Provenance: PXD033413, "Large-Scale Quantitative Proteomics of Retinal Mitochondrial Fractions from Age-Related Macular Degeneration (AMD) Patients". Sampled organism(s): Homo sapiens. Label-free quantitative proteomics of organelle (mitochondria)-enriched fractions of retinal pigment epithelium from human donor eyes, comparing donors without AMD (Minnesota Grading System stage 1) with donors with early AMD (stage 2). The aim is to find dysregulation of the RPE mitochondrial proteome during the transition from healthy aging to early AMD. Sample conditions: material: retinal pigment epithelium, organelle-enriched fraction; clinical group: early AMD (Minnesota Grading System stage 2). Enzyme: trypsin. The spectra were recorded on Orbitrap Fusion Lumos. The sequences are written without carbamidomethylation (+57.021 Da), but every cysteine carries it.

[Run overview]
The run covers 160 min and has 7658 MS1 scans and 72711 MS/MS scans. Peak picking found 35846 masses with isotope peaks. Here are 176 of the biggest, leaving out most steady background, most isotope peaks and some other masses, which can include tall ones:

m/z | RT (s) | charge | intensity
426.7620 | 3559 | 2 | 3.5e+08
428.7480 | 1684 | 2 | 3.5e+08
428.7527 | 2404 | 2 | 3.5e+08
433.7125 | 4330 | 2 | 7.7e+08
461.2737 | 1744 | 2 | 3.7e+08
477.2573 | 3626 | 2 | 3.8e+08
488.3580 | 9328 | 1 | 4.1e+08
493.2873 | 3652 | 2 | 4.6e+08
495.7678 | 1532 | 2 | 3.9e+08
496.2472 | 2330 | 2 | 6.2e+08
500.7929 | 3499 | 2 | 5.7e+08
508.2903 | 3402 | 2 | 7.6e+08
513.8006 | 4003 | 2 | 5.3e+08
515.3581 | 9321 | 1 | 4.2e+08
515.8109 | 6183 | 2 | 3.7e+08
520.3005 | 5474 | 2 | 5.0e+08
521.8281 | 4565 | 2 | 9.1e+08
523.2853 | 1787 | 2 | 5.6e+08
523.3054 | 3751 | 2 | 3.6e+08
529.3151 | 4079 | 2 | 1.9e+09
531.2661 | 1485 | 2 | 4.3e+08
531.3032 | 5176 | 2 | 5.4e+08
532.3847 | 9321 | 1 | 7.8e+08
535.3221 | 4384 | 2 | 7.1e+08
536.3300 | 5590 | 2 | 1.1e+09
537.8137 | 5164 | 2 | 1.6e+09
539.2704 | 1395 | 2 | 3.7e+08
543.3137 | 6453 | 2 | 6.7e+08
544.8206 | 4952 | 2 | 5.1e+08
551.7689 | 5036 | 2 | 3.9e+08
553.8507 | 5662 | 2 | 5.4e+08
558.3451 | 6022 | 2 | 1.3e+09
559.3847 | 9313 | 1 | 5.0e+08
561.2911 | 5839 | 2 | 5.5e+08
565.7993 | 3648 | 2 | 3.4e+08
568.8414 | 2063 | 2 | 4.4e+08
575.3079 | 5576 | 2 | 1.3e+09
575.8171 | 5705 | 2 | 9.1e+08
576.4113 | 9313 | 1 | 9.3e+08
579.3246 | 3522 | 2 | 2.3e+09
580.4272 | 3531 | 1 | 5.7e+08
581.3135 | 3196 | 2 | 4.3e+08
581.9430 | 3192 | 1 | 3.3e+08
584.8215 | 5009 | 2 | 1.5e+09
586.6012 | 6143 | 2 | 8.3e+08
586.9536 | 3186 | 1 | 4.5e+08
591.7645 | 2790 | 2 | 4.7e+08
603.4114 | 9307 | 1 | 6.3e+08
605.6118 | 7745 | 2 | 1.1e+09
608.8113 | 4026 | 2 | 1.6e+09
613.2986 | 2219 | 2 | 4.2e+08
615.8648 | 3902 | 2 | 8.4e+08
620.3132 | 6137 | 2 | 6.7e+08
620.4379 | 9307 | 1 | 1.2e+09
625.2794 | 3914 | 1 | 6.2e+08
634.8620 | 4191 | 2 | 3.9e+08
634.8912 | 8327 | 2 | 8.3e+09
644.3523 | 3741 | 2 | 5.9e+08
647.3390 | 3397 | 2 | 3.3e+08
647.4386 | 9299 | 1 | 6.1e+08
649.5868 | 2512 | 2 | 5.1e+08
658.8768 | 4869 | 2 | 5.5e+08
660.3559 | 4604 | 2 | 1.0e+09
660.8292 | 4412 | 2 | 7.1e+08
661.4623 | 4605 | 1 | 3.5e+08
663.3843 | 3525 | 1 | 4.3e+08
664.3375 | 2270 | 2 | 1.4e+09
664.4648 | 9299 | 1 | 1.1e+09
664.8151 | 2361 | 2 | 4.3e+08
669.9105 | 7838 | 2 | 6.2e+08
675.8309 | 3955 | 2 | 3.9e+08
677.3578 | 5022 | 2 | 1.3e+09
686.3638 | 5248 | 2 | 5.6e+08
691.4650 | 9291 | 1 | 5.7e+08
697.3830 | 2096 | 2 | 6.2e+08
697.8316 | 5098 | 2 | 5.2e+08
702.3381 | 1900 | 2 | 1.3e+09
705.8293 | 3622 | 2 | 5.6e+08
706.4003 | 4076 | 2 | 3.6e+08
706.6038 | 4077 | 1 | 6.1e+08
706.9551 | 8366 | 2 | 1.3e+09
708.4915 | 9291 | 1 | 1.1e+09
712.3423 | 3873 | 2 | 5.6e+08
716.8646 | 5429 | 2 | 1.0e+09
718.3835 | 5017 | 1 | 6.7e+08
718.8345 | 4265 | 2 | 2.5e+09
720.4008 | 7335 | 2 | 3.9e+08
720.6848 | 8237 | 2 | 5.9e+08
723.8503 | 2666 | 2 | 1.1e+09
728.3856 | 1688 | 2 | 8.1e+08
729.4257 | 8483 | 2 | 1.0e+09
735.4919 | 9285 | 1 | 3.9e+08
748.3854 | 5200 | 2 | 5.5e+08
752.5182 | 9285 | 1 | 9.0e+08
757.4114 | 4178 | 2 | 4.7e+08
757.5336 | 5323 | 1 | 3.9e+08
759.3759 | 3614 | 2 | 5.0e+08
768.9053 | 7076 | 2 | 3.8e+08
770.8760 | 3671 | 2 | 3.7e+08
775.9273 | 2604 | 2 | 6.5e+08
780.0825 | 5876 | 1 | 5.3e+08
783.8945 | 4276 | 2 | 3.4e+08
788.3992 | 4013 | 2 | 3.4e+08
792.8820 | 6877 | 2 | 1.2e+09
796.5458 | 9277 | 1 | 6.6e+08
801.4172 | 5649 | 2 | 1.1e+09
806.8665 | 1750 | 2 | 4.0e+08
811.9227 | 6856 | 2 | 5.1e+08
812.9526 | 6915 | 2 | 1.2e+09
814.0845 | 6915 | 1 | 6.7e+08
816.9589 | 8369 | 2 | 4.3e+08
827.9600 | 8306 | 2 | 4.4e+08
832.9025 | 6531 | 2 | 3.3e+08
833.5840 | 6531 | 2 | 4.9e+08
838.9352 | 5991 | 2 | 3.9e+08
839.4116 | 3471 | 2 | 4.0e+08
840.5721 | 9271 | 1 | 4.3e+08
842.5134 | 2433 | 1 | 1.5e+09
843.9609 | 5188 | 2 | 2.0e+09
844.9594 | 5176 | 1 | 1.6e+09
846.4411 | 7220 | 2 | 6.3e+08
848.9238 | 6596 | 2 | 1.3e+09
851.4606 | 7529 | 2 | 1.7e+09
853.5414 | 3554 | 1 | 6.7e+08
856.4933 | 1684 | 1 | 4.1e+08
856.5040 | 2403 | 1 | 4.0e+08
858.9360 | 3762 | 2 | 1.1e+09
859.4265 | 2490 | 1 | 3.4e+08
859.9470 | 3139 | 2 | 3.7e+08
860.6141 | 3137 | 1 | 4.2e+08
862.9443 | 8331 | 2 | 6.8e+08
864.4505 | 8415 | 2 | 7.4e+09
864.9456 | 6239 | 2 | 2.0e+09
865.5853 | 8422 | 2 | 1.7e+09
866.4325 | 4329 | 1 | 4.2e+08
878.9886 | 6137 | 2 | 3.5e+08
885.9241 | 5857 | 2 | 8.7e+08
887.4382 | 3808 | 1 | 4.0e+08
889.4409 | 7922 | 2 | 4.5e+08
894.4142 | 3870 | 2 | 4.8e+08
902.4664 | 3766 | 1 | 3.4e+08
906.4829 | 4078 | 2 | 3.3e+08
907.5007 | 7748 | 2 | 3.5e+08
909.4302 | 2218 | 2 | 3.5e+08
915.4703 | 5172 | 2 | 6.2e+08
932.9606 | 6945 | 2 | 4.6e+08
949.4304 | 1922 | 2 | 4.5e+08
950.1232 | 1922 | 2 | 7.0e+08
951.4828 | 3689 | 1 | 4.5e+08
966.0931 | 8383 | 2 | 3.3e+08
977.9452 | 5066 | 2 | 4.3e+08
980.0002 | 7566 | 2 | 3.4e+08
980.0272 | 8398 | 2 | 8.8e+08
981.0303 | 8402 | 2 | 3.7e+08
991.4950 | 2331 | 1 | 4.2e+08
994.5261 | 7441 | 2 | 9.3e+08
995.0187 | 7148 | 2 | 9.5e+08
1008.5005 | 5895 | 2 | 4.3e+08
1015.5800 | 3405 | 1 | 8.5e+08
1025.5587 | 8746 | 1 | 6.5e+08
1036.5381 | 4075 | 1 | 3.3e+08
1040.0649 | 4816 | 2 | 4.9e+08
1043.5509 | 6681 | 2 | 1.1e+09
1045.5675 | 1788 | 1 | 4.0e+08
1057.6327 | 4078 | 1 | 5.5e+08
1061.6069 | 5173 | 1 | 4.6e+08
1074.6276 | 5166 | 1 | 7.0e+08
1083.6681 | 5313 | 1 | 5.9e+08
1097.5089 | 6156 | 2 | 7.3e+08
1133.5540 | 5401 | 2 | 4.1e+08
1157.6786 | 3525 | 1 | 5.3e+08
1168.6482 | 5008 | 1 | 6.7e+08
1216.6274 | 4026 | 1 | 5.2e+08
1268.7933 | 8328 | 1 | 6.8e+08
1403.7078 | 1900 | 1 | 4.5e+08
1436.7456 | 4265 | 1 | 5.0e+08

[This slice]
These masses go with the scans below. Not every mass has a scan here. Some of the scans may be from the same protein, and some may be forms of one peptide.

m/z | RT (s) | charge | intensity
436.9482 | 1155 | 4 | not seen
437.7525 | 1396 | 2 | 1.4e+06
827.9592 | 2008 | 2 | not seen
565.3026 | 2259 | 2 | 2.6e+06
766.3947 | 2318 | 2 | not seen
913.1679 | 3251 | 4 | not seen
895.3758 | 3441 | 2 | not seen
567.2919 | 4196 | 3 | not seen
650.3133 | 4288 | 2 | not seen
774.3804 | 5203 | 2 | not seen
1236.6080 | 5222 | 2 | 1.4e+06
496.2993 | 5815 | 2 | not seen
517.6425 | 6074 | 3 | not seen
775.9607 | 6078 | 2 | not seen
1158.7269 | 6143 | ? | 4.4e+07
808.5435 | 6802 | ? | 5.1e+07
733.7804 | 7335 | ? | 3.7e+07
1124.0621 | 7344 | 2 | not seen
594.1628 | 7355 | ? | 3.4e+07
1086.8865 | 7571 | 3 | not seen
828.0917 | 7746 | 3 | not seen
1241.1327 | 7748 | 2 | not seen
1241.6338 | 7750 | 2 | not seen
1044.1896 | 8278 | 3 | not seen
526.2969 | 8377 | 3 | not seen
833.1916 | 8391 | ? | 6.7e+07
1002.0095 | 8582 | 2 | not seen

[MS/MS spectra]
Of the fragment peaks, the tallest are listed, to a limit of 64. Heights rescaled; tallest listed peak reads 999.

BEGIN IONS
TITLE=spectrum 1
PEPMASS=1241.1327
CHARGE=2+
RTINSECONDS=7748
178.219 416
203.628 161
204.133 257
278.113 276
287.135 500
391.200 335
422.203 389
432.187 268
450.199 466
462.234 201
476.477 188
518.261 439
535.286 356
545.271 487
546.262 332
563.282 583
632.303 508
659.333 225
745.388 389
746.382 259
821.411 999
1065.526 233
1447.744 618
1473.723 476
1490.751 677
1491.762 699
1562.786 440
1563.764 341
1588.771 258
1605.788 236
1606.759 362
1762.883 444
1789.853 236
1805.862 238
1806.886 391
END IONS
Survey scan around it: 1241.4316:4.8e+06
Ions assigned: 204.133 y2 | 278.113 internal-NY | 287.135 b3 | 391.200 internal-NYL | 422.203 a4 | 432.187 b4-H2O | 450.199 b4 | 462.234 internal-ANYL | 535.286 a5 | 545.271 b5-H2O | 546.262 b5-NH3 | 563.282 b5 | 659.333 b6-NH3 | 745.388 b7-H2O | 746.382 b7-NH3 | 821.411 y8 | 1065.526 y10 | 1473.723 y14-NH3 | 1490.751 y14 | 1491.762 y14 iso1 | 1588.771 y15-NH3 | 1605.788 y15
Potential peptides: {"TANYLISIDPTNLSR[Deamidated]GGENFIGK": "possible"}
Source protein: Tubby-related protein 1 (TULP1, O00294), if the peptide is right

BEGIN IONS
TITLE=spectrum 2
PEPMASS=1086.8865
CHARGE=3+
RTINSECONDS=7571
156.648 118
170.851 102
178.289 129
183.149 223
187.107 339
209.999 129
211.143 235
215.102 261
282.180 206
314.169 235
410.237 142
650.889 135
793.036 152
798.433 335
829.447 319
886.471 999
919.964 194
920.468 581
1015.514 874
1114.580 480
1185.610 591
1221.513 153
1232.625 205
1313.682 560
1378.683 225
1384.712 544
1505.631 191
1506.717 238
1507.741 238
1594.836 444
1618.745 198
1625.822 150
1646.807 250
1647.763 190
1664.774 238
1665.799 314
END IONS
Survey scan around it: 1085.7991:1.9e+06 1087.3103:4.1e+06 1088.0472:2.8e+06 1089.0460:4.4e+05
Ions assigned: 183.149 internal-PL-CO | 187.107 a2 | 211.143 internal-PL | 215.102 b2 | 282.180 internal-PLA | 314.169 b3 | 410.237 internal-PLAQ | 829.447 y7 | 886.471 y8 | 1015.514 y9 | 1114.580 y10 | 1185.610 y11 | 1313.682 y12 | 1378.683 b12 | 1384.712 y13 | 1506.717 b13 | 1594.836 y15 | 1646.807 b15-H2O | 1647.763 b15-NH3
Potential peptides: {"DVVFNYLHATAFQGTPLAQAVEGPSENVRK": "probable"}
Source protein: Cytochrome b-c1 complex subunit 1, mitochondrial (UQCRC1, P31930)

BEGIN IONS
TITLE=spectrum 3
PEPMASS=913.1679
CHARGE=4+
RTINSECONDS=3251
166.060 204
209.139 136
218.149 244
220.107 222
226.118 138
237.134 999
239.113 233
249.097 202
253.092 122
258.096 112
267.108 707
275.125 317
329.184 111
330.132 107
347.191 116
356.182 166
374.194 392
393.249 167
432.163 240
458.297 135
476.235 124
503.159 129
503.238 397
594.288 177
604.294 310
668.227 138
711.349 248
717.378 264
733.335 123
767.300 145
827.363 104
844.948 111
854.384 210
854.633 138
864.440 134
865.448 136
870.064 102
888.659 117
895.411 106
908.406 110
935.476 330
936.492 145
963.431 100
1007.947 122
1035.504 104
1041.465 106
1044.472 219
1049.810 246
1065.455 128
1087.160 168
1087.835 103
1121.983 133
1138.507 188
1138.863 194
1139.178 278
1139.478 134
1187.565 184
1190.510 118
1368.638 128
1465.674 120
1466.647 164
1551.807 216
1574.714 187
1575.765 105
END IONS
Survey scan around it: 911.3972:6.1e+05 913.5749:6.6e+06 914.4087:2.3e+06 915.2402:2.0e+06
Ions assigned: 209.139 a2 | 218.149 y2 | 226.118 internal-PQ | 237.134 b2 | 239.113 internal-HE-CO | 249.097 internal-HE-H2O | 253.092 internal-DH | 267.108 internal-HE | 275.125 internal-HH | 329.184 y3-H2O | 330.132 internal-AEE | 347.191 y3 | 356.182 b3-H2O | 374.194 b3 | 476.235 y4 | 503.238 b4 | 594.288 y11++ | 604.294 y6 | 717.378 y7 | 733.335 y13++ | 864.440 y8 | 865.448 y8 iso1 | 935.476 y9 | 1035.504 b18++ | 1049.810 y28+++ | 1121.983 y20++ | 1138.507 y30+++ | 1187.565 y11 | 1190.510 y21++ | 1465.674 y13
Potential peptides: {"VHHEPQLSDKVHNDAQSFDYDHDAFLGAEEAK": "probable"}
Source protein: Calumenin (CALU, O43852)

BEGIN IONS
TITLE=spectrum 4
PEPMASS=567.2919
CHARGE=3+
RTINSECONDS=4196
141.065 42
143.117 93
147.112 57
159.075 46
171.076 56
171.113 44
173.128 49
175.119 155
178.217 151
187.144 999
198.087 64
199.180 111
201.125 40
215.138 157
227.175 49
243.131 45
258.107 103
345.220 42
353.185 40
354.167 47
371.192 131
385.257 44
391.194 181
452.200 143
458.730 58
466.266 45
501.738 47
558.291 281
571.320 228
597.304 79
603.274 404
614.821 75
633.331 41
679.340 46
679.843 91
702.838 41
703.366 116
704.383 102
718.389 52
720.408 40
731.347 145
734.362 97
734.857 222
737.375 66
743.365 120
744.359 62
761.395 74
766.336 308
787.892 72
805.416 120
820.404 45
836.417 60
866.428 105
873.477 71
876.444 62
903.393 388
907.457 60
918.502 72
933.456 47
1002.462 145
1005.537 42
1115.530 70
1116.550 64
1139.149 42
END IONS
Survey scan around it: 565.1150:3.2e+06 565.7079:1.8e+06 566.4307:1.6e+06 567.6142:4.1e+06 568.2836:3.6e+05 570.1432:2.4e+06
Ions assigned: 175.119 y1 | 187.144 a2 | 199.180 internal-IL-CO | 215.138 b2 | 227.175 internal-IL | 243.131 internal-EI | 258.107 internal-QE | 371.192 internal-LQE | 391.194 y3 | 452.200 y7++ | 501.738 y8++ | 603.274 y5 | 614.821 y10++ | 679.340 y11++ | 734.362 y12-H2O++ | 734.857 y12-NH3++ | 743.365 y12++ | 766.336 y6 | 903.393 y7 | 1002.462 y8
Potential peptides: {"TLQEILVHYPDSER": "confident"}
Source protein: Cyclic nucleotide-gated channel beta-3 (CNGB3, Q9NQW8)

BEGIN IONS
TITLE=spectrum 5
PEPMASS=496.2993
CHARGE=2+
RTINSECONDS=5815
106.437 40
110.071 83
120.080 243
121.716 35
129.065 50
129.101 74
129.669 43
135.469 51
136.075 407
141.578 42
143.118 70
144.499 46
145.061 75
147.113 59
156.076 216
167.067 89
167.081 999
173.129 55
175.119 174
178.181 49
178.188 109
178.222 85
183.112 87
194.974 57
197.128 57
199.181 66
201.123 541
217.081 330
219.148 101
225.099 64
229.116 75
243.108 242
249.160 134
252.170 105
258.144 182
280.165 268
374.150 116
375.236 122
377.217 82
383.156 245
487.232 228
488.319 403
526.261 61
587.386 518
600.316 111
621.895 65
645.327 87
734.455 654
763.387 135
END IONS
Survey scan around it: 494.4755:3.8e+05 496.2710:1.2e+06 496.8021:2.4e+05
Ions assigned: 120.080 imm. F | 145.061 b2 | 175.119 y1 | 258.144 b3 | 375.236 y3 | 488.319 y4 | 587.386 y5 | 734.455 y6
Potential peptides: {"SGLFVLTVR": "confident"}
Source protein: PDZ domain-containing protein 2 (PDZD2, O15018)

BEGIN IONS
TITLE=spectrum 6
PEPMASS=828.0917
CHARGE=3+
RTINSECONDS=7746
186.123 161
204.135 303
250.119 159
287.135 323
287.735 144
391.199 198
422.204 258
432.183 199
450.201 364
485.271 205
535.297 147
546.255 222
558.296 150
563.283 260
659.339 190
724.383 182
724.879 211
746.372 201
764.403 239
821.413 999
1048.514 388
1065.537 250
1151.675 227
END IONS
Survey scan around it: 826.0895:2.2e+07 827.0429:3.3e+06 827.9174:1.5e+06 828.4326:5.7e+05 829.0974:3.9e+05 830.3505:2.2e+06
Ions assigned: 186.123 y2-H2O | 204.135 y2 | 287.135 b3 | 391.199 internal-NYL | 422.204 a4 | 432.183 b4-H2O | 450.201 b4 | 546.255 b5-NH3 | 563.283 b5 | 659.339 b6-NH3 | 746.372 b7-NH3 | 1048.514 y10-NH3 | 1065.537 y10
Potential peptides: {"TANYLISIDPTNLSRGGEN[Deamidated]FIGK isolated at M+1": "possible", "TANYLISIDPTN[Deamidated]LSRGGENFIGK isolated at M+1": "unlikely"}
Source protein: Tubby-related protein 1 (TULP1, O00294), if the peptide is right

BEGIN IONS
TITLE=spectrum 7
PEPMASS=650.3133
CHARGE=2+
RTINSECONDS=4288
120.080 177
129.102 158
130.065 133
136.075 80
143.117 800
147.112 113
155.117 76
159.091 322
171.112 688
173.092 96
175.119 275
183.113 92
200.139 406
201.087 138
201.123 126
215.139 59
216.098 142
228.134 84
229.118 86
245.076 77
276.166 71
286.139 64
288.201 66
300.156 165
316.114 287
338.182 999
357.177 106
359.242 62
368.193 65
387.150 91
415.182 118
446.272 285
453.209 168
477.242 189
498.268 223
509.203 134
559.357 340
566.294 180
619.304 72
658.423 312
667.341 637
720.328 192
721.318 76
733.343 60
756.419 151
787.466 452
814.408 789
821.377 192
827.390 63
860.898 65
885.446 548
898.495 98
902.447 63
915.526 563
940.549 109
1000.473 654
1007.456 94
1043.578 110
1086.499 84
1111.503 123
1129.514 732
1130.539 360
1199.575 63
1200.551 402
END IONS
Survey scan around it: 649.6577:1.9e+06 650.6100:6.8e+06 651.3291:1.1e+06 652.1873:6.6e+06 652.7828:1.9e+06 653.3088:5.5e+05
Ions assigned: 120.080 imm. F | 136.075 imm. Y | 143.117 a2 | 171.112 b2 | 173.092 internal-AE-CO | 175.119 y1 | 201.087 internal-AE | 201.123 internal-LD-CO | 215.139 internal-TL | 229.118 internal-LD | 245.076 internal-ED | 300.156 b3 | 316.114 internal-AED | 338.182 y2 | 387.150 internal-AEDA | 415.182 b4 | 453.209 y3 | 566.294 y4 | 667.341 y5 | 814.408 y6 | 885.446 y7 | 1000.473 y8 | 1111.503 y9-H2O | 1129.514 y9 | 1200.551 y10
Potential peptides: {"VAEDAFTLDYR": "confident"}
Source protein: Tubby-related protein 1 (TULP1, O00294)

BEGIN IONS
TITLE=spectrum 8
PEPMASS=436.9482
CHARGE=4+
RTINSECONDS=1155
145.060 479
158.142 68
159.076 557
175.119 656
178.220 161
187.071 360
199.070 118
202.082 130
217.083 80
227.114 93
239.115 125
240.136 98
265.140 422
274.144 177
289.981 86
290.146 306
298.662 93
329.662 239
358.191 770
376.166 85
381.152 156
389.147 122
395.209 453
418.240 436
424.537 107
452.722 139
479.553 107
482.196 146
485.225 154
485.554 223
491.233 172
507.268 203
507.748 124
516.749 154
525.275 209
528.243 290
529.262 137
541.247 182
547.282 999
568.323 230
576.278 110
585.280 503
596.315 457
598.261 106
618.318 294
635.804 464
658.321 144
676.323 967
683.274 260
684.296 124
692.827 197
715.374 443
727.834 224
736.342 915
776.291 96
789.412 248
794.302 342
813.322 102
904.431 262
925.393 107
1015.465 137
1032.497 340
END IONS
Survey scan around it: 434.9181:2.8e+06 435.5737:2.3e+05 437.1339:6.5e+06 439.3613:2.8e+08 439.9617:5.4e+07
Ions assigned: 145.060 b2 | 159.076 internal-GE-CO | 175.119 y1 | 187.071 internal-GE | 199.070 internal-ES-H2O | 202.082 internal-SN | 217.083 internal-ES | 239.115 internal-TH | 265.140 y4-H2O++ | 274.144 y4++ | 290.146 y2 | 329.662 y5-H2O++ | 381.152 internal-HQD | 395.209 y6++ | 418.240 y3 | 452.722 y7++ | 482.196 internal-THQD | 491.233 y12+++ | 507.748 y8-H2O++ | 516.749 y8++ | 547.282 y4 | 576.278 y9-H2O++ | 585.280 y9++ | 635.804 y10++ | 658.321 y5-H2O | 676.323 y5 | 692.827 y11++ | 727.834 y12-NH3++ | 736.342 y12++ | 789.412 y6 | 904.431 y7 | 1015.465 y8-NH3 | 1032.497 y8
Potential peptides: {"SGESNTHQDIEEKDR": "confident"}
Source protein: ATP-dependent clpX-like chaperone, mitochondrial (CLPX, O76031)

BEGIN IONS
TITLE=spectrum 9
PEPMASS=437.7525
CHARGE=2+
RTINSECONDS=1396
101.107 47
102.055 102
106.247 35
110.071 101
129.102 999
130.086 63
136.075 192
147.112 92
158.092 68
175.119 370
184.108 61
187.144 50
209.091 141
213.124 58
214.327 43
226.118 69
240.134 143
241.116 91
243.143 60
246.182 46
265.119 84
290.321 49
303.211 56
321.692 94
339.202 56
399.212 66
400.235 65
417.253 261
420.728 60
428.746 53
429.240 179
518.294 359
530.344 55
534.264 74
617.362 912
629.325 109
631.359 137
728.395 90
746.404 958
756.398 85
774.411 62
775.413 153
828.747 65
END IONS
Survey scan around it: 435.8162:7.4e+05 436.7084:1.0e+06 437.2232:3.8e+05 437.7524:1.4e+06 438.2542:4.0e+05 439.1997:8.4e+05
Ions assigned: 101.107 a1 | 102.055 imm. E | 158.092 y1-NH3 | 175.119 y1 | 240.134 b2-H2O | 241.116 b2-NH3 | 339.202 b3-H2O | 428.746 parent-H2O++ | 429.240 parent-NH3++ | 518.294 y4 | 617.362 y5 | 728.395 y6-H2O | 746.404 y6
Potential peptides: {"KEVTLER": "probable", "KENEKVK": "unlikely"}
The fragments do not clearly separate these candidates.

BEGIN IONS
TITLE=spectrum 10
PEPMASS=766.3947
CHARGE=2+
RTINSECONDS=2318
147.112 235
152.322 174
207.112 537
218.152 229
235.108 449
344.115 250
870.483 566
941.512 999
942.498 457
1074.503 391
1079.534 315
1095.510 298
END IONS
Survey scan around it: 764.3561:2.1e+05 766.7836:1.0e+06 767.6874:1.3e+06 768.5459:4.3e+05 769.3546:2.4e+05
Ions assigned: 147.112 y1 | 207.112 a2 | 218.152 y2 | 235.108 b2 | 870.483 y8 | 941.512 y9
Potential peptides: {"SFENLANADRPVAK": "probable"}
Source protein: PDZ domain-containing protein 2 (PDZD2, O15018)

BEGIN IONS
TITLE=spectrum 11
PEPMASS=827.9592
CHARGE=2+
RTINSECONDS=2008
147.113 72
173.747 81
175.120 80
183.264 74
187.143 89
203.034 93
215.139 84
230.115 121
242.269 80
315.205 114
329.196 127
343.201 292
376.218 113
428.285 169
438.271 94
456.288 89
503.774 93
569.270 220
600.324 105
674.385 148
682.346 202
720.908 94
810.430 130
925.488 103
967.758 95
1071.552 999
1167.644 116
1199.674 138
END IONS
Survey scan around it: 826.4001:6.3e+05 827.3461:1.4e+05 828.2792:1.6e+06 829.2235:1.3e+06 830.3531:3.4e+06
Ions assigned: 147.113 y1 | 187.143 a2 | 215.139 b2 | 230.115 internal-TQ | 315.205 a4 | 343.201 b4 | 376.218 y3 | 428.285 a5 | 438.271 b5-H2O | 456.288 b5 | 600.324 y11++ | 674.385 y6 | 720.908 y14++ | 1071.552 y10
Potential peptides: {"LTAGLKPGQDANLTQK": "probable"}
Source protein: Trafficking protein particle complex subunit 11 (TRAPPC11, Q7Z392)

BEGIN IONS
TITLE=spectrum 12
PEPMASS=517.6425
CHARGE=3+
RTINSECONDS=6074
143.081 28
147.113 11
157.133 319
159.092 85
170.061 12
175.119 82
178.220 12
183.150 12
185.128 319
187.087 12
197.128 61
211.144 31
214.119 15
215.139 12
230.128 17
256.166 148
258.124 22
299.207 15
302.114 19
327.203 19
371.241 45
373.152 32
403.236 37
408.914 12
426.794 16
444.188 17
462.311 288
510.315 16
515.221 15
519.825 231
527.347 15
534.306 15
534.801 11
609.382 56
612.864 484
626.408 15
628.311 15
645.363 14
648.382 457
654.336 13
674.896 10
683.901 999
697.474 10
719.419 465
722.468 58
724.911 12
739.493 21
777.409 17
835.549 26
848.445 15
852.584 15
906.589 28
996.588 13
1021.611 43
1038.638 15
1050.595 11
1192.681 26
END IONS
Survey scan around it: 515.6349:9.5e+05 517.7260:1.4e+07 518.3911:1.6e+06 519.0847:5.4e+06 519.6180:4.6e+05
Ions assigned: 143.081 internal-AA | 157.133 a2 | 159.092 imm. W | 175.119 y1 | 185.128 b2 | 197.128 internal-PV | 214.119 internal-AAA | 230.128 internal-AW-CO | 256.166 b3 | 258.124 internal-AW | 299.207 a4 | 302.114 internal-WD | 327.203 b4 | 371.241 y3 | 373.152 internal-AWD | 426.794 y7++ | 444.188 internal-AAWD | 462.311 y8++ | 510.315 y4-NH3 | 519.825 y9++ | 609.382 y5-NH3 | 612.864 y10++ | 626.408 y5 | 628.311 b6 | 648.382 y11++ | 674.896 y12-H2O++ | 683.901 y12++ | 719.419 y13++ | 722.468 y6-NH3 | 739.493 y6 | 835.549 y7-NH3 | 852.584 y7 | 906.589 y8-NH3 | 1021.611 y9-NH3 | 1038.638 y9
Potential peptides: {"LAAAWDALIVRPVR": "confident"}
Source protein: ADP-dependent glucokinase (ADPGK, Q9BRR6)

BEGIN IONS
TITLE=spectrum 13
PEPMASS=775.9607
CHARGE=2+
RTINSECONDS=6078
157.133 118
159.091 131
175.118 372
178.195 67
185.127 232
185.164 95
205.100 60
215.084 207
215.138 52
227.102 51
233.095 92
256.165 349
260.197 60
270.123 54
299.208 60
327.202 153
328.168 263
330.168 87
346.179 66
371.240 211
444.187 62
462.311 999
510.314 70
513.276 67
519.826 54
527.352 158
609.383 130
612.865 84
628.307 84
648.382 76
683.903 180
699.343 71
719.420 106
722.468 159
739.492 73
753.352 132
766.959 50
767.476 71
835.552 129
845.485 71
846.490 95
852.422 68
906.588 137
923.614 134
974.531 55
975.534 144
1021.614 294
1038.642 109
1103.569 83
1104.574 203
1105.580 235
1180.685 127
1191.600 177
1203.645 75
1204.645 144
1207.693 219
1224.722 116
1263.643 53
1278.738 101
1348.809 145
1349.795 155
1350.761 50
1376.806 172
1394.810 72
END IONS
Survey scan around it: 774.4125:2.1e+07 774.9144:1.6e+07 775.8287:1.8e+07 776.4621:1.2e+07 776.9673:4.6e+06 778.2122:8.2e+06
The same neutral mass as scan 12, at another charge and at about the same time. The peaks in common include that scan's y6, y8++, y9, y9++, y10++, y11++, y12++ and y13++.
Ions assigned: 157.133 a2 | 159.091 imm. W | 175.118 y1 | 185.127 b2 | 256.165 b3 | 299.208 a4 | 327.202 b4 | 371.240 y3 | 444.187 internal-AAWD | 462.311 y8++ | 510.314 y4-NH3 | 513.276 b5 | 519.826 y9++ | 609.383 y5-NH3 | 612.865 y10++ | 628.307 b6 | 648.382 y11++ | 683.903 y12++ | 699.343 b7 | 719.420 y13++ | 722.468 y6-NH3 | 739.492 y6 | 766.959 parent-H2O++ | 835.552 y7-NH3 | 906.588 y8-NH3 | 923.614 y8 | 1021.614 y9-NH3 | 1038.642 y9 | 1180.685 b11 | 1207.693 y10-NH3 | 1224.722 y10 | 1278.738 y11-NH3 | 1348.809 a13 | 1376.806 b13
Potential peptides: {"LAAAWDALIVRPVR": "confident"}
Source protein: ADP-dependent glucokinase (ADPGK, Q9BRR6)

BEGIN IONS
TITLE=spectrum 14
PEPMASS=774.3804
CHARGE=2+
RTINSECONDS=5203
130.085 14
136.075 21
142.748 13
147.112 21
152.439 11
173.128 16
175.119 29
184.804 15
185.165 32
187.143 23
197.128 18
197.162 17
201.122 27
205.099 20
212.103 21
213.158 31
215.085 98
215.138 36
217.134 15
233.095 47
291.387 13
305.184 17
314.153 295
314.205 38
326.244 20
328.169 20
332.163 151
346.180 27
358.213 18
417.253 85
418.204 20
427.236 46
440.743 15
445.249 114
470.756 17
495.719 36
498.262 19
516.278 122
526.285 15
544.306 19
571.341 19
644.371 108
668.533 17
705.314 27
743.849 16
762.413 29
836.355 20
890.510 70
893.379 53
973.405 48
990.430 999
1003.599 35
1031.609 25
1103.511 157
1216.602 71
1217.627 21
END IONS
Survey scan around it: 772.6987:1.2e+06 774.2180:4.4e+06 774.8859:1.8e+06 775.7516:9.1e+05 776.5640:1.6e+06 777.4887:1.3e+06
Ions assigned: 173.128 internal-TV-CO | 175.119 y1 | 185.165 internal-VI-CO | 201.122 internal-TV | 205.099 a2 | 213.158 internal-VI | 215.085 b2-H2O | 233.095 b2 | 314.153 b3-H2O | 314.205 internal-TVI | 326.244 internal-VII | 332.163 b3 | 417.253 a4 | 418.204 y3 | 427.236 b4-H2O | 445.249 b4 | 495.719 y9++ | 705.314 y6 | 836.355 y7 | 893.379 y8 | 973.405 y9-NH3 | 990.430 y9 | 1103.511 y10 | 1216.602 y11
Potential peptides: {"MTVIIPGMSAENER": "confident"}
Source protein: Tubby-related protein 1 (TULP1, O00294)

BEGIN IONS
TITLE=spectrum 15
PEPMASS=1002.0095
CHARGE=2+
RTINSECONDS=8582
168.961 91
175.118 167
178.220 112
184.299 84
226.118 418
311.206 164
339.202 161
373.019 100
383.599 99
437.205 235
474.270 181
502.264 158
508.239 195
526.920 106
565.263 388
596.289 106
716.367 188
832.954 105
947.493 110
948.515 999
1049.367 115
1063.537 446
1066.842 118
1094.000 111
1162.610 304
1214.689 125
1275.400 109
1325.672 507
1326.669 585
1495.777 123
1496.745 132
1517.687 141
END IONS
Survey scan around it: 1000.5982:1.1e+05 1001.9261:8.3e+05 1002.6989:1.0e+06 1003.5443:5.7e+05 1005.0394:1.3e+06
Ions assigned: 175.118 y1 | 226.118 internal-PAG | 339.202 internal-IPAG | 437.205 b4 | 502.264 internal-PAGLY | 508.239 b5 | 565.263 b6 | 948.515 y8 | 1063.537 y9 | 1162.610 y10 | 1325.672 y11 | 1326.669 y11 iso1 | 1495.777 y13
Potential peptides: {"[Gln->pyro-Glu]-QDIPAGLYVDPYELASLR": "probable"}
Source protein: GPI alpha-1,4-mannosyltransferase I, stabilizing subunit (PIGX, Q8TBF5)

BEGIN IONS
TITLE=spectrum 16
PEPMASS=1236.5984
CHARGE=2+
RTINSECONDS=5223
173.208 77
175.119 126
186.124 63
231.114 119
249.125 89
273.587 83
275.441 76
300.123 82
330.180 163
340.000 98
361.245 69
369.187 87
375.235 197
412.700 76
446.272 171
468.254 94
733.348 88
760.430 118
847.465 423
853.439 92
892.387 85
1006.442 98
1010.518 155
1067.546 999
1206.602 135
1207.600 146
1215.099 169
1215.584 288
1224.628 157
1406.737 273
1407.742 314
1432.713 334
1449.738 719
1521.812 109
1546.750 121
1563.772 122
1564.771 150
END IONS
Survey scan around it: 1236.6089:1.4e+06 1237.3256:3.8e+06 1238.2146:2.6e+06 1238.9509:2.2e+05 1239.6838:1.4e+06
Ions assigned: 175.119 y1 | 231.114 b2-H2O | 249.125 b2 | 330.180 b3-H2O | 375.235 y3 | 446.272 y4 | 760.430 y7 | 847.465 y8 | 892.387 b8-NH3 | 1010.518 y9 | 1067.546 y10 | 1206.602 y11-H2O | 1207.600 y11-NH3 | 1224.628 y11 | 1432.713 y13-NH3 | 1449.738 y13 | 1546.750 y14-NH3 | 1563.772 y14 | 1564.771 y14 iso1
Potential peptides: {"FTVFDNGQNPQR[Deamidated]GYSTNVASLR": "probable"}
Source protein: Tubby-related protein 1 (TULP1, O00294)

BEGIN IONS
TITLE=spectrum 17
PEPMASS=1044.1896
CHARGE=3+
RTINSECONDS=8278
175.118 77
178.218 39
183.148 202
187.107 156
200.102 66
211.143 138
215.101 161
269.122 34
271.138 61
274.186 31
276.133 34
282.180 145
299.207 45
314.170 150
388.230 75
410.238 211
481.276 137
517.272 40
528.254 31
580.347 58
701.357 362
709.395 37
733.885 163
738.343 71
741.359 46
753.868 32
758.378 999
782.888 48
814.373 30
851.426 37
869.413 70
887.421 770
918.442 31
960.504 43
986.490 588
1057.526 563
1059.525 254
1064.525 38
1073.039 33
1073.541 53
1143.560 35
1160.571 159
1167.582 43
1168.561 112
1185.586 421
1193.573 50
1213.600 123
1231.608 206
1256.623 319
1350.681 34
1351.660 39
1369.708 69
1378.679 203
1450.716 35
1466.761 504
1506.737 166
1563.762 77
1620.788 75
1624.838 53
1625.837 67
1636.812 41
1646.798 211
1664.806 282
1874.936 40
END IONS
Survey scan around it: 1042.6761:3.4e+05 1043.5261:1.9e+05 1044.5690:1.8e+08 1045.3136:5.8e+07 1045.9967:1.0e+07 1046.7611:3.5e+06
Compared with scan 2, the neutral mass is about 128.09 Da lighter. Recurring here: that scan's b2, b3, b12 and b13. Shifted by that mass: scan 2's y7 to 701.357 (y6 here), y8 to 758.378 (y7 here), y9 to 887.421 (y8 here), y10 to 986.490 (y9 here), y11 to 1057.526 (y10 here).
Ions assigned: 175.118 y1 | 183.148 internal-PL-CO | 187.107 a2 | 200.102 internal-AQ | 211.143 internal-PL | 215.101 b2 | 271.138 internal-AQA | 274.186 y2 | 276.133 internal-FQ | 282.180 internal-PLA | 314.170 b3 | 388.230 y3 | 410.238 internal-PLAQ | 481.276 internal-PLAQA | 517.272 y4 | 528.254 internal-NYLH | 580.347 internal-PLAQAV | 701.357 y6 | 733.885 y14++ | 738.343 b6 | 741.359 y7-NH3 | 753.868 b13++ | 758.378 y7 | 851.426 b7 | 869.413 y8-H2O | 887.421 y8 | 986.490 y9 | 1057.526 y10 | 1059.525 b9 | 1064.525 b20-NH3++ | 1073.039 b20++ | 1073.541 b20++ iso1 | 1160.571 b10 | 1167.582 y11-H2O | 1168.561 y11-NH3 | 1185.586 y11 | 1213.600 b11-H2O | 1231.608 b11 | 1256.623 y12 | 1350.681 a12 | 1369.708 y13 | 1378.679 b12 | 1466.761 y14 | 1506.737 b13 | 1563.762 b14 | 1624.838 y16 | 1625.837 y16 iso1 | 1636.812 a15 | 1646.798 b15-H2O | 1664.806 b15 | 1874.936 b17
Potential peptides: {"DVVFNYLHATAFQGTPLAQAVEGPSENVR": "confident"}
Source protein: Cytochrome b-c1 complex subunit 1, mitochondrial (UQCRC1, P31930)

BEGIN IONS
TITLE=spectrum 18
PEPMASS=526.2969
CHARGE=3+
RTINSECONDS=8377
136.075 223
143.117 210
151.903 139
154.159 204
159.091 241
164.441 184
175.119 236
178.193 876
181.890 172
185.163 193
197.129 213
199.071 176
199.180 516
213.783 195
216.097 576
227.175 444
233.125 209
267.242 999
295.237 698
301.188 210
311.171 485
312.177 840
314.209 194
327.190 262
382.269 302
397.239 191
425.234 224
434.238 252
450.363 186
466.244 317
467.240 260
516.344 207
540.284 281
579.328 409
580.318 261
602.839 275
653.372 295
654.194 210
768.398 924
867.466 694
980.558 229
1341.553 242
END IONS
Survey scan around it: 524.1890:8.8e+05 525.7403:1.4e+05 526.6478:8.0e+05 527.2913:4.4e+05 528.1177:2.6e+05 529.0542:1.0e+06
Ions assigned: 175.119 y1 | 312.177 y2 | 327.190 y5++ | 425.234 y7-H2O++ | 434.238 y7++ | 466.244 b5-H2O | 540.284 y4 | 579.328 b6-H2O | 602.839 y10-NH3++ | 653.372 y5 | 768.398 y6 | 867.466 y7 | 980.558 y8
Potential peptides: {"QGGIQLLVDLLDHR": "confident"}
Source protein: Catenin delta-2 (CTNND2, Q9UQB3)

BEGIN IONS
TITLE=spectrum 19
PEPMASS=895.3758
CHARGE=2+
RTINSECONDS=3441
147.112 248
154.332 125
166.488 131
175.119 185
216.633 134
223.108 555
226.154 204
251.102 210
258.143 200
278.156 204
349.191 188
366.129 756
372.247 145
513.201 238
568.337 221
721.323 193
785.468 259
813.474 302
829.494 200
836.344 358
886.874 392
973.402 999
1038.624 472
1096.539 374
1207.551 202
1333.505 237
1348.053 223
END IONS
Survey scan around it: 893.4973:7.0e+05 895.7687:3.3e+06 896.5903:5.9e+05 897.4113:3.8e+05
Ions assigned: 147.112 y1 | 223.108 a2 | 251.102 b2 | 278.156 y2 | 349.191 y3 | 366.129 b3 | 513.201 b4 | 886.874 parent-NH3++
Potential peptides: {"SYDFFRHDN[Deamidated]EEAMK": "probable"}
Source protein: 6-phosphofructo-2-kinase/fructose-2,6-bisphosphatase 2 (PFKFB2, O60825)

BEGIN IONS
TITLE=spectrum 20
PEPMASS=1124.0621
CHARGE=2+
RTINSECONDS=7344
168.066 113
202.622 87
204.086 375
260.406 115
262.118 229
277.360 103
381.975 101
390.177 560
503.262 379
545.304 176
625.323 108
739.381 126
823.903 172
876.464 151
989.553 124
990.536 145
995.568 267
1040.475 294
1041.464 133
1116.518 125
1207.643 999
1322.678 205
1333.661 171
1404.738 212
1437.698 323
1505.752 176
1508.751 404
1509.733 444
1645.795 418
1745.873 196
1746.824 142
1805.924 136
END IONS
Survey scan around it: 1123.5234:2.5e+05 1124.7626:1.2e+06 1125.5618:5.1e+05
Ions assigned: 262.118 b2 | 390.177 b3 | 503.262 b4 | 739.381 b6 | 995.568 y8 | 1040.475 b9 | 1207.643 y10 | 1322.678 y11 | 1437.698 y12 | 1508.751 y13 | 1645.795 y14
Potential peptides: {"NFQIVHADDPDYIVLQFGR": "confident"}
Source protein: Tubby-related protein 1 (TULP1, O00294)

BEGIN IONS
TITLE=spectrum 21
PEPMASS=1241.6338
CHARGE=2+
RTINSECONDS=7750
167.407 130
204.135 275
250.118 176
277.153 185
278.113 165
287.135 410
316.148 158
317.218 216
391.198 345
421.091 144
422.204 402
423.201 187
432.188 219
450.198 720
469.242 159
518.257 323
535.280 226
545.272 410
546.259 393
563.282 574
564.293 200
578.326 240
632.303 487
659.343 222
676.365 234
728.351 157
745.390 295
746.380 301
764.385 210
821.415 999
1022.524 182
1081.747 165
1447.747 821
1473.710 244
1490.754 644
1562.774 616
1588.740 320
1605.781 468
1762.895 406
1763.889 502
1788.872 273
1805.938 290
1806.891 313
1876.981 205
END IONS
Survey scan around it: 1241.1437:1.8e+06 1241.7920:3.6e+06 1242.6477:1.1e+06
Ions assigned: 204.135 y2 | 250.118 internal-NY-CO | 277.153 internal-YL | 278.113 internal-NY | 287.135 b3 | 316.148 internal-SID | 317.218 y3 | 391.198 internal-NYL | 422.204 a4 | 432.188 b4-H2O | 450.198 b4 | 545.272 b5-H2O | 546.259 b5-NH3 | 563.282 b5 | 578.326 y5 | 659.343 b6-NH3 | 676.365 b6 | 745.390 b7-H2O | 746.380 b7-NH3 | 764.385 y7 | 821.415 y8 | 1490.754 y14 | 1588.740 y15-NH3 | 1605.781 y15 | 1788.872 y17-NH3
Potential peptides: {"TANYLISIDPTN[Deamidated]LSRGGENFIGK isolated at M+1": "probable"}
Source protein: Tubby-related protein 1 (TULP1, O00294)

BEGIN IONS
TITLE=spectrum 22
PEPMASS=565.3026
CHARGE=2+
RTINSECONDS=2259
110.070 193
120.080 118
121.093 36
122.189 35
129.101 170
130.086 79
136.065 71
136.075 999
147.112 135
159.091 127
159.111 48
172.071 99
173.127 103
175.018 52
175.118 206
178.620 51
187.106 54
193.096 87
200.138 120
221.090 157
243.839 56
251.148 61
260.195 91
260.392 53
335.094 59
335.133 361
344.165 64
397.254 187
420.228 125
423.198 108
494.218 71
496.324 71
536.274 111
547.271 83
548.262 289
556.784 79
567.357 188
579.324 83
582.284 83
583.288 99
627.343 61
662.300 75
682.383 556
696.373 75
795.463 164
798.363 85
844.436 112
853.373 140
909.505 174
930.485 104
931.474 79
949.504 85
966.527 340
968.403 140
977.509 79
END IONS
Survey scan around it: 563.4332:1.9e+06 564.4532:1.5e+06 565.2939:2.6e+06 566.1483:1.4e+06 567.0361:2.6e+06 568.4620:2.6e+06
Ions assigned: 110.070 imm. H | 129.101 y1-H2O | 130.086 y1-NH3 | 136.075 imm. Y | 147.112 y1 | 172.071 internal-GN | 193.096 a2 | 221.090 b2 | 251.148 internal-HL | 260.195 y2 | 335.133 b3 | 397.254 y3 | 423.198 internal-DAVH | 496.324 y4 | 556.784 parent-NH3++ | 567.357 y5 | 682.383 y6 | 795.463 y7 | 853.373 b8-NH3 | 909.505 y8 | 949.504 y9-NH3 | 966.527 y9
Potential peptides: {"YGNIDAVHLK": "confident"}
Source protein: Glycine dehydrogenase (decarboxylating), mitochondrial (GLDC, P23378)

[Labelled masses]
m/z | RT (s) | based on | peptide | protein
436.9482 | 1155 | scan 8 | SGESNTHQDIEEKDR | CLPX
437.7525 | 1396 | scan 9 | KEVTLER | -
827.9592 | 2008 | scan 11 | LTAGLKPGQDANLTQK | TRAPPC11
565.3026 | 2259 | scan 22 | YGNIDAVHLK | GLDC
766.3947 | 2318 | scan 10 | SFENLANADRPVAK | PDZD2
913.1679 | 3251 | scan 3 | VHHEPQLSDKVHNDAQSFDYDHDAFLGAEEAK | CALU
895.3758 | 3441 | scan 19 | SYDFFRHDN[Deamidated]EEAMK | PFKFB2
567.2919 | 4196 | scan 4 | TLQEILVHYPDSER | CNGB3
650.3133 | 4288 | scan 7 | VAEDAFTLDYR | TULP1
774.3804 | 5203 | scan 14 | MTVIIPGMSAENER | TULP1
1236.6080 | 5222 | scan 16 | FTVFDNGQNPQR[Deamidated]GYSTNVASLR | TULP1
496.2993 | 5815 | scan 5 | SGLFVLTVR | PDZD2
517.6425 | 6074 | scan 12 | LAAAWDALIVRPVR | ADPGK
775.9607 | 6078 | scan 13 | LAAAWDALIVRPVR | ADPGK
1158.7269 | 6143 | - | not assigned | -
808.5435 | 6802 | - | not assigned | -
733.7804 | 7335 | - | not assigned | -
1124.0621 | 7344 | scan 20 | NFQIVHADDPDYIVLQFGR | TULP1
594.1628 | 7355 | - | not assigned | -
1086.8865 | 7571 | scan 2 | DVVFNYLHATAFQGTPLAQAVEGPSENVRK | UQCRC1
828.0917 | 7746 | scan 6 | TANYLISIDPTNLSRGGEN[Deamidated]FIGK isolated at M+1 (uncertain) | TULP1, if the peptide is right
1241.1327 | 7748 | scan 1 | TANYLISIDPTNLSR[Deamidated]GGENFIGK (only a guess) | TULP1, if the peptide is right
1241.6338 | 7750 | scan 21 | TANYLISIDPTN[Deamidated]LSRGGENFIGK isolated at M+1 | TULP1
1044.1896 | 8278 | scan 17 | DVVFNYLHATAFQGTPLAQAVEGPSENVR | UQCRC1
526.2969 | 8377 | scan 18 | QGGIQLLVDLLDHR | CTNND2
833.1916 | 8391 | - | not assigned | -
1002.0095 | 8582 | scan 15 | [Gln->pyro-Glu]-QDIPAGLYVDPYELASLR | PIGX

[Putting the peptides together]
- Scans 2 and 17: 2 peptides of Cytochrome b-c1 complex subunit 1, mitochondrial (UQCRC1, P31930). These scans cover residues 181-210 of its 480 residues.
- Scans 5 and 10: 2 peptides of PDZ domain-containing protein 2 (PDZD2, O15018). These scans cover residues 662-670 and 2341-2354 of its 2839 residues.
- Scans 7, 14, 16, 20 and 21: 5 peptides of Tubby-related protein 1 (TULP1, O00294). These scans cover residues 347-369, 379-400, 421-434 and 490-519 of its 542 residues. Scans 1 and 6 may belong here too.